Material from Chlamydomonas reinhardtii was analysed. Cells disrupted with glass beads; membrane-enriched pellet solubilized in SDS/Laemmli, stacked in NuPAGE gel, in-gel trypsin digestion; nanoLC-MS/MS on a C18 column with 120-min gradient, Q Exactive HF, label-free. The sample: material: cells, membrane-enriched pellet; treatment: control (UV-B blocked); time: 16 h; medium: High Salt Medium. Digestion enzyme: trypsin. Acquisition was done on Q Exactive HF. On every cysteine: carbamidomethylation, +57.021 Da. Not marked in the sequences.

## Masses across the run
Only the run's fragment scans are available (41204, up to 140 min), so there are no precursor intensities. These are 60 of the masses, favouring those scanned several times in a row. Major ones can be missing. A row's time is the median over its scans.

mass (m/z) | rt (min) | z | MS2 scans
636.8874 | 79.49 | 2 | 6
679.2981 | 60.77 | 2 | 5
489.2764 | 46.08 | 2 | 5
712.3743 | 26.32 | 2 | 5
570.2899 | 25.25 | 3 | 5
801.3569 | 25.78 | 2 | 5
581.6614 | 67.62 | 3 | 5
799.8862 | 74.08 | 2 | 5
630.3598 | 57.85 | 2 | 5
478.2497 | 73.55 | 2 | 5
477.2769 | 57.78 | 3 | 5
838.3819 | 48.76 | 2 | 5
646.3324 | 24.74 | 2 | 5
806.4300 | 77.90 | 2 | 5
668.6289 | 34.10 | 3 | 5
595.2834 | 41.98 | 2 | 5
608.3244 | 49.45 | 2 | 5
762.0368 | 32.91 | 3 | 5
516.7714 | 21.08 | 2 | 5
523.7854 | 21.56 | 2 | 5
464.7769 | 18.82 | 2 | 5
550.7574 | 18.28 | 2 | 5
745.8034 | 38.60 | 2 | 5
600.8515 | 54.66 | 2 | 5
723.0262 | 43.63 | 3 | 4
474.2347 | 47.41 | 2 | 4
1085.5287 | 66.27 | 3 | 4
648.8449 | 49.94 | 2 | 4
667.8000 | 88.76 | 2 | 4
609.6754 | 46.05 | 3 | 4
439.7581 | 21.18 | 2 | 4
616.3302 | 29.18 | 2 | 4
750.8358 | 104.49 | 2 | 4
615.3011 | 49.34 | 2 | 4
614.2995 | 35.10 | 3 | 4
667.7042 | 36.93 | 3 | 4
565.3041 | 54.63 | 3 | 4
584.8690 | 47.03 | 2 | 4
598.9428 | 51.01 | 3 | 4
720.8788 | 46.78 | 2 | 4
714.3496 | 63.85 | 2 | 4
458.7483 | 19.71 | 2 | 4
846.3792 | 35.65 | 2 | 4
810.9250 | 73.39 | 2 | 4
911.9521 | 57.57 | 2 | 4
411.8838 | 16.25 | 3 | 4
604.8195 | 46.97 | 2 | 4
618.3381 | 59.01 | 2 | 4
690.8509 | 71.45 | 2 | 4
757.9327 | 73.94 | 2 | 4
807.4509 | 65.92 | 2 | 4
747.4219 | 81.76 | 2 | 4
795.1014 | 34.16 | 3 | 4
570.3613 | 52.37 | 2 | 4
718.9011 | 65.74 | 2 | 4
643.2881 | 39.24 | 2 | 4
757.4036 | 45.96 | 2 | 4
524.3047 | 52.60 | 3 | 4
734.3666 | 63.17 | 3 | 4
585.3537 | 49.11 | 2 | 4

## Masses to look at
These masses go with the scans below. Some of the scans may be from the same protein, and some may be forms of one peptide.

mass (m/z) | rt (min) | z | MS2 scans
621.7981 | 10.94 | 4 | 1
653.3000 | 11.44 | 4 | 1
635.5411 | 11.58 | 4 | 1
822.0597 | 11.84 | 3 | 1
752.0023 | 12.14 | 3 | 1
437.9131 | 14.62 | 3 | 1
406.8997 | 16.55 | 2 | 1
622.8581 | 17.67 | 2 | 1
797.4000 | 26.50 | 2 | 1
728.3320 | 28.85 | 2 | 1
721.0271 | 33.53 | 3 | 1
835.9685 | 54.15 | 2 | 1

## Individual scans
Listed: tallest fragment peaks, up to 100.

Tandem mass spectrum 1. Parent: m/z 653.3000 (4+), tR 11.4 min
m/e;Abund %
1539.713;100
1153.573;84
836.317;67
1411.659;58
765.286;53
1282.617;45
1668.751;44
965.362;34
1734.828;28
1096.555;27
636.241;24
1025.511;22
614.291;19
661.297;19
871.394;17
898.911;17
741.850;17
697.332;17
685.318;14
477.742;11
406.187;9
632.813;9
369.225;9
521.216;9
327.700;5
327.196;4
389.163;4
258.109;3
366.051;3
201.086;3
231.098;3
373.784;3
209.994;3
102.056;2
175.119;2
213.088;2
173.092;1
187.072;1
Peptide call: GGNKEGAAEGAEGAEEGAAGEDGARPPR
ID confidence: 99%
Source protein: C2H2-type domain-containing protein (CHLRE_03g152150v5, A8J2L0)
Fragment matches:
y16: 1539.713
y12: 1153.573
y14: 1411.659
y13: 1282.617
y17: 1668.751
y11: 1096.555
y10: 1025.511
b7: 614.291
b10: 871.394
y19^2: 898.911
y15^2: 741.850
y14-H2O^2: 697.332
y9^2: 477.742
y13-H2O^2: 632.813
y3: 369.225
y6^2: 327.196
int. EGA: 258.109
int. AE: 201.086
imm. E: 102.056
y1: 175.119
int. AE-CO: 173.092
int. EG: 187.072

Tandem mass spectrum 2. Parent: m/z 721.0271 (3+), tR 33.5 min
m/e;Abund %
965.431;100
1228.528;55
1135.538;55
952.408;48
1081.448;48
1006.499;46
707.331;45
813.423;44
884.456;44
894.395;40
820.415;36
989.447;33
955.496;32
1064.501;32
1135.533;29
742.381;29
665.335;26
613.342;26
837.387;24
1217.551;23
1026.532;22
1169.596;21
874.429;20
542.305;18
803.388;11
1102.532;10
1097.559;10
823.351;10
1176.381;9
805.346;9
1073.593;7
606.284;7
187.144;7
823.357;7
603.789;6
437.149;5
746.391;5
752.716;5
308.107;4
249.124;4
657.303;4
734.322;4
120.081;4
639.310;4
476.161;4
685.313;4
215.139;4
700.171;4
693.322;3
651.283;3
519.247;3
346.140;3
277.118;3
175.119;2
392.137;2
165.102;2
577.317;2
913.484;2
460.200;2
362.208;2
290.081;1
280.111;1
Peptide call: HPESEATAAAVAAAAAEAPAAGAR
ID confidence: 99%
Source protein: C2H2-type domain-containing protein (CHLRE_03g152150v5, A8J2L0)
Fragment matches:
b10: 965.431
b12: 1135.538
y9: 813.423
y10: 884.456
b9: 894.395
y11: 955.496
b11: 1064.501
y8: 742.381
y7: 613.342
y12: 1026.532
y6: 542.305
b8-H2O: 805.346
b8: 823.357
b13^2: 603.789
b14^2: 639.310
y1: 175.119
Likely also present: FCEWITSTENR, charge 2, m/z 721.82; its peaks: b2 308.107, b3 437.149, y5 606.284, y6 707.331, y7 820.415, y8 1006.499

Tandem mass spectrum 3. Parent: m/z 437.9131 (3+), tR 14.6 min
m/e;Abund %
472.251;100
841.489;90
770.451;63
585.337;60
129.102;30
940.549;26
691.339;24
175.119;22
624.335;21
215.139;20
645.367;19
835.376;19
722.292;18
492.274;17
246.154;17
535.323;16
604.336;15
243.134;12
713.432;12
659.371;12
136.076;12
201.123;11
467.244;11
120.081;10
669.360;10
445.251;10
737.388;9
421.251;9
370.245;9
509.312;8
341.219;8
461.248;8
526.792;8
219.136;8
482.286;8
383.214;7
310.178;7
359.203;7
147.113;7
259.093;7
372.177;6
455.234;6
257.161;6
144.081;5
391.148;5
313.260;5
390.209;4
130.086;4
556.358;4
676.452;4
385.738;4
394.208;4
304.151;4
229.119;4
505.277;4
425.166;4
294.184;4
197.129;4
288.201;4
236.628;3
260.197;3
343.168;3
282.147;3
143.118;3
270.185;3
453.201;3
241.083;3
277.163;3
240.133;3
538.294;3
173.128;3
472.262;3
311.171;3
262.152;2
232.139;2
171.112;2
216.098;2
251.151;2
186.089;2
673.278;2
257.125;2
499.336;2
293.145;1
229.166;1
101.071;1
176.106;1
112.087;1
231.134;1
Peptide call: LEEVAGKLPEAR
ID confidence: 99%
Source protein: PRP1 splicing factor N-terminal domain-containing protein (CHLRE_14g633650v5, A0A2K3CYX5)
Fragment matches:
y4: 472.251
y8: 841.489
y7: 770.451
y5: 585.337
y9: 940.549
y1: 175.119
a2: 215.139
y2: 246.154
b2: 243.134
y6: 713.432
int. EV-CO: 201.123
y8^2: 421.251
int. AGKL: 370.245
y10-NH3^2: 526.792
int. EE: 259.093
b3: 372.177
int. AGK: 257.161
int. EV: 229.119
y4^2: 236.628
int. VA-CO: 143.118
int. EE-H2O: 241.083
int. VA: 171.112
imm. R-NH3: 112.087

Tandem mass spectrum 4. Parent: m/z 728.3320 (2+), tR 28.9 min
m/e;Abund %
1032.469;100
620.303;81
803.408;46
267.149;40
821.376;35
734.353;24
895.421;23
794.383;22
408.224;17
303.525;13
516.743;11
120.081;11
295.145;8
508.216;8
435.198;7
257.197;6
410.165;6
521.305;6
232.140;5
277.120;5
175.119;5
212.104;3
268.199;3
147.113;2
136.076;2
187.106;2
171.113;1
Peptide call: FFEPNSNPDFGGK
ID confidence: 99%
Source protein: Cytochrome P450 (CHLRE_01g027550v5, A0A2K3E6G3)
Fragment matches:
y10: 1032.469
y6: 620.303
a2: 267.149
y8: 821.376
y7: 734.353
y4: 408.224
y10^2: 516.743
imm. F: 120.081
b2: 295.145
int. FE: 277.120
int. PN: 212.104
y1: 147.113
y2-NH3: 187.106

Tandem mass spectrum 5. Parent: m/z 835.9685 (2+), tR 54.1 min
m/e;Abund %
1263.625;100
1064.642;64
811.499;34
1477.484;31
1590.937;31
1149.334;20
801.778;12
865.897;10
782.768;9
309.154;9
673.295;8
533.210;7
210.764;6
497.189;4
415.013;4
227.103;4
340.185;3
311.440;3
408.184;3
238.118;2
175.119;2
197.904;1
Peptide call: unidentified

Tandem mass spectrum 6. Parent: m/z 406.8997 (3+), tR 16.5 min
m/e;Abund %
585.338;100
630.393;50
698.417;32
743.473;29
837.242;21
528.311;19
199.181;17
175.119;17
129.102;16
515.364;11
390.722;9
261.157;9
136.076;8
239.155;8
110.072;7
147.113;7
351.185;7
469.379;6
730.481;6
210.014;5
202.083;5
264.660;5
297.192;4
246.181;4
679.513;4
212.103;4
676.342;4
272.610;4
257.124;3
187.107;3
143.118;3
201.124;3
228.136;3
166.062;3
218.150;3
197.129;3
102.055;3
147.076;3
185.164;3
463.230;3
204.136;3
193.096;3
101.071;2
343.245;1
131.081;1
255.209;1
Peptide call: SFKSAAVAAPAAK
ID confidence: 50%
Competing matches: YPRASVDIVAK, probability 10%
More than one sequence is compatible with the scan.
Source protein: Uncharacterized protein (CHLRE_07g331401v5, A0A2K3DJX4), if the peptide is right
Fragment matches for the first candidate:
y8: 698.417
y6: 528.311
y1-H2O: 129.102
y1: 147.113
y6^2: 264.660
y2-NH3: 201.124
y2: 218.150

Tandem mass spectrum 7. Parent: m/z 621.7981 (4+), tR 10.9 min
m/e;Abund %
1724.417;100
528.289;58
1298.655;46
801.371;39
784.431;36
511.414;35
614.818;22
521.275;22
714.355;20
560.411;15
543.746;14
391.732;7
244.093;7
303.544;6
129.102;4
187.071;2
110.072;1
Peptide call: GTKAEAGEGAADGAAADGAEGAKPAAGGR
ID confidence: 60%
Source protein: C2H2-type domain-containing protein (CHLRE_03g152150v5, A8J2L0), if the peptide is right
Fragment matches:
y6: 528.289
y15: 1298.655
b9: 801.371
y9: 784.431
y12^2: 521.275
int. GEG: 244.093
int. GE: 187.071

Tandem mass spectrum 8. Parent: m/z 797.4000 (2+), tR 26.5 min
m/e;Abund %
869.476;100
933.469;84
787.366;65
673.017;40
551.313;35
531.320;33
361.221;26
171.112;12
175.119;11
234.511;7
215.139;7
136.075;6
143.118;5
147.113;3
Peptide call: VALTEM(ox)GPTM(ox)GLSVR
ID confidence: 90%
Source protein: Ribosome production factor 2 homolog (CHLRE_03g197000v5, A8IWU0)
Fragment matches:
y9-CH4SO: 869.476
y9: 933.469
y5: 531.320
y3: 361.221
b2: 171.112
y1: 175.119
a2: 143.118

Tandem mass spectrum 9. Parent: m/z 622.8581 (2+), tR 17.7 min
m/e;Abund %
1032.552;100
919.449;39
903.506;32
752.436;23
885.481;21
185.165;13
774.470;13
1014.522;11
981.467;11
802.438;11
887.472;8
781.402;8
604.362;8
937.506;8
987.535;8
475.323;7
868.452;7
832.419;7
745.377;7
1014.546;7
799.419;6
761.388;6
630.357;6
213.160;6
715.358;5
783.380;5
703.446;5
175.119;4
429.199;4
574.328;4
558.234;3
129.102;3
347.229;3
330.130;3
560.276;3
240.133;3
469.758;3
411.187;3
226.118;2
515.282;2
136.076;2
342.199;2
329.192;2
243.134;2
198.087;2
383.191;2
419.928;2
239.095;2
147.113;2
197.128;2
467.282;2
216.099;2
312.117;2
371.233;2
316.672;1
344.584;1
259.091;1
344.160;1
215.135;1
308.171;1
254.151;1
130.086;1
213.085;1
Peptide call: VIEEAVEKLSK
ID confidence: 99%
Source protein: Glutamine synthetase, chloroplastic (GLN2, Q42689)
Fragment matches:
y9: 1032.552
y8: 903.506
a2: 185.165
y7: 774.470
y5: 604.362
y4: 475.323
y9-H2O: 1014.546
b2: 213.160
y6: 703.446
int. EEAV: 429.199
y1-H2O: 129.102
y3: 347.229
int. EEA: 330.130
b3: 342.199
int. IE: 243.134
y1: 147.113
int. EEA-H2O: 312.117
int. EE: 259.091
y1-NH3: 130.086

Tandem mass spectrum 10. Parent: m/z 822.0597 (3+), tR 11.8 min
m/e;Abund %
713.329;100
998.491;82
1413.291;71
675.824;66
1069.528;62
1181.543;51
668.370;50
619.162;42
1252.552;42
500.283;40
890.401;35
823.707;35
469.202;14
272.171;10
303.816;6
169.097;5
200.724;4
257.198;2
Peptide call: GGRGGDAAAPAAGGDAAAASGDAPAPAGGAK with an M+1 precursor
ID confidence: 60%
Source protein: C2H2-type domain-containing protein (CHLRE_03g152150v5, A8J2L0), if the peptide is right
Fragment matches:
b9: 713.329
y12: 998.491
y13: 1069.528
b15: 1181.543
y8: 668.370
b16: 1252.552
y6: 500.283
int. PAAGGD: 469.202
int. AP: 169.097

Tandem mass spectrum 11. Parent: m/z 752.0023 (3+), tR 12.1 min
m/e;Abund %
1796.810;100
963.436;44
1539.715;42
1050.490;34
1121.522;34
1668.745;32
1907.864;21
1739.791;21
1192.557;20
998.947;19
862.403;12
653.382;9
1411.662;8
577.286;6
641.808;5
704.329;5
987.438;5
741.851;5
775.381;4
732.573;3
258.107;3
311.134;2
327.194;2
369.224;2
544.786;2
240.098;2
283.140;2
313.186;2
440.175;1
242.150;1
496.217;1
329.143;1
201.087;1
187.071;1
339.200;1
Compared with scan 1, this peptide measures about 356.19 Da lighter. Shared peaks include scan 1's y3, y6^2, y14, y15^2, y16 and y17. Moved by the same mass: scan 1's b7 to 258.107 (b3 here).
Peptide call: EGAAEGAEGAEEGAAGEDGARPPR
ID confidence: 99%
Source protein: C2H2-type domain-containing protein (CHLRE_03g152150v5, A8J2L0)
Fragment matches:
y19: 1796.810
y20^2: 963.436
y16: 1539.715
y17: 1668.745
y18: 1739.791
y21^2: 998.947
y6: 653.382
y14: 1411.662
y12^2: 577.286
y13^2: 641.808
y15^2: 741.851
b3: 258.107
b4-H2O: 311.134
y6^2: 327.194
y3: 369.224
b3-H2O: 240.098
b5-H2O: 440.175
b4: 329.143
int. AE: 201.087
b2: 187.071
Likely also present: AGLAAASTSASEANQR, charge 2, m/z 752.87; its peaks: b3 242.150, b4 313.186, y6 704.329, y8 862.403, y11 1121.522, y12 1192.557

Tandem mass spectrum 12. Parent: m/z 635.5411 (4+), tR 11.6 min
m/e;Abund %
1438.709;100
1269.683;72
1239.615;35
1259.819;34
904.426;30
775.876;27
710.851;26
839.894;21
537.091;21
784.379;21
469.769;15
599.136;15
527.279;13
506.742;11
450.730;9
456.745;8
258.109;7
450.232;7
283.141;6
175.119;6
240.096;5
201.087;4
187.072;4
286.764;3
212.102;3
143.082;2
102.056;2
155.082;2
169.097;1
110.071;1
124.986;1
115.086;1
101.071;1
Relative to scan 11, this peptide measures about 285.15 Da heavier. Shared peaks include that scan's b2 and b3. Moved by the same mass, divided by the ion's charge: scan 11's y6^2 to 469.769 (y8^2 here), y13^2 to 784.379 (y15^2 here).
Peptide call: EGAAEGAEGAEEGAAGEDGARPPRER
ID confidence: 90%
Source protein: C2H2-type domain-containing protein (CHLRE_03g152150v5, A8J2L0)
Fragment matches:
y14: 1438.709
y11: 1239.615
y18-NH3^2: 904.426
y15-NH3^2: 775.876
y14-H2O^2: 710.851
y16-H2O^2: 839.894
y15^2: 784.379
y8^2: 469.769
y9^2: 527.279
b3: 258.109
y1: 175.119
b3-H2O: 240.096
int. AE: 201.087
b2: 187.072
int. AA: 143.082
a1: 102.056
int. AA-CO: 115.086

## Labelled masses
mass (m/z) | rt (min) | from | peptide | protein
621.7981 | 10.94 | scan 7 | GTKAEAGEGAADGAAADGAEGAKPAAGGR (uncertain) | C2H2-type domain-containing protein (A8J2L0), if the peptide is right
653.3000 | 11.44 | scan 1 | GGNKEGAAEGAEGAEEGAAGEDGARPPR | C2H2-type domain-containing protein (A8J2L0)
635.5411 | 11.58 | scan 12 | EGAAEGAEGAEEGAAGEDGARPPRER | C2H2-type domain-containing protein (A8J2L0)
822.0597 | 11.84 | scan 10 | GGRGGDAAAPAAGGDAAAASGDAPAPAGGAK with an M+1 precursor (uncertain) | C2H2-type domain-containing protein (A8J2L0), if the peptide is right
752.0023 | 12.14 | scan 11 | EGAAEGAEGAEEGAAGEDGARPPR | C2H2-type domain-containing protein (A8J2L0)
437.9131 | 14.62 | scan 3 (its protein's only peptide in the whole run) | LEEVAGKLPEAR | PRP1 splicing factor N-terminal domain-containing protein (A0A2K3CYX5) (rests on one peptide)
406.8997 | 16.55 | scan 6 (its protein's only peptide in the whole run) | SFKSAAVAAPAAK (only a guess) | Uncharacterized protein (A0A2K3DJX4), if the peptide is right (rests on one peptide)
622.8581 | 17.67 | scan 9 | VIEEAVEKLSK | GLN2
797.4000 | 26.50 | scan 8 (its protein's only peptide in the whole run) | VALTEM(ox)GPTM(ox)GLSVR | Ribosome production factor 2 homolog (A8IWU0) (rests on one peptide)
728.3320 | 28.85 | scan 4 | FFEPNSNPDFGGK | Cytochrome P450 (A0A2K3E6G3)
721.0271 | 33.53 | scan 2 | HPESEATAAAVAAAAAEAPAAGAR | C2H2-type domain-containing protein (A8J2L0)
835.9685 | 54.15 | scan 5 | no label | -

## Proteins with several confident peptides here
- Scans 1, 2, 11 and 12: 4 peptides of C2H2-type domain-containing protein (CHLRE_03g152150v5, A8J2L0). These scans cover residues 61-90 and 135-158 of its 413 residues. Scans 7 and 10 may belong here too.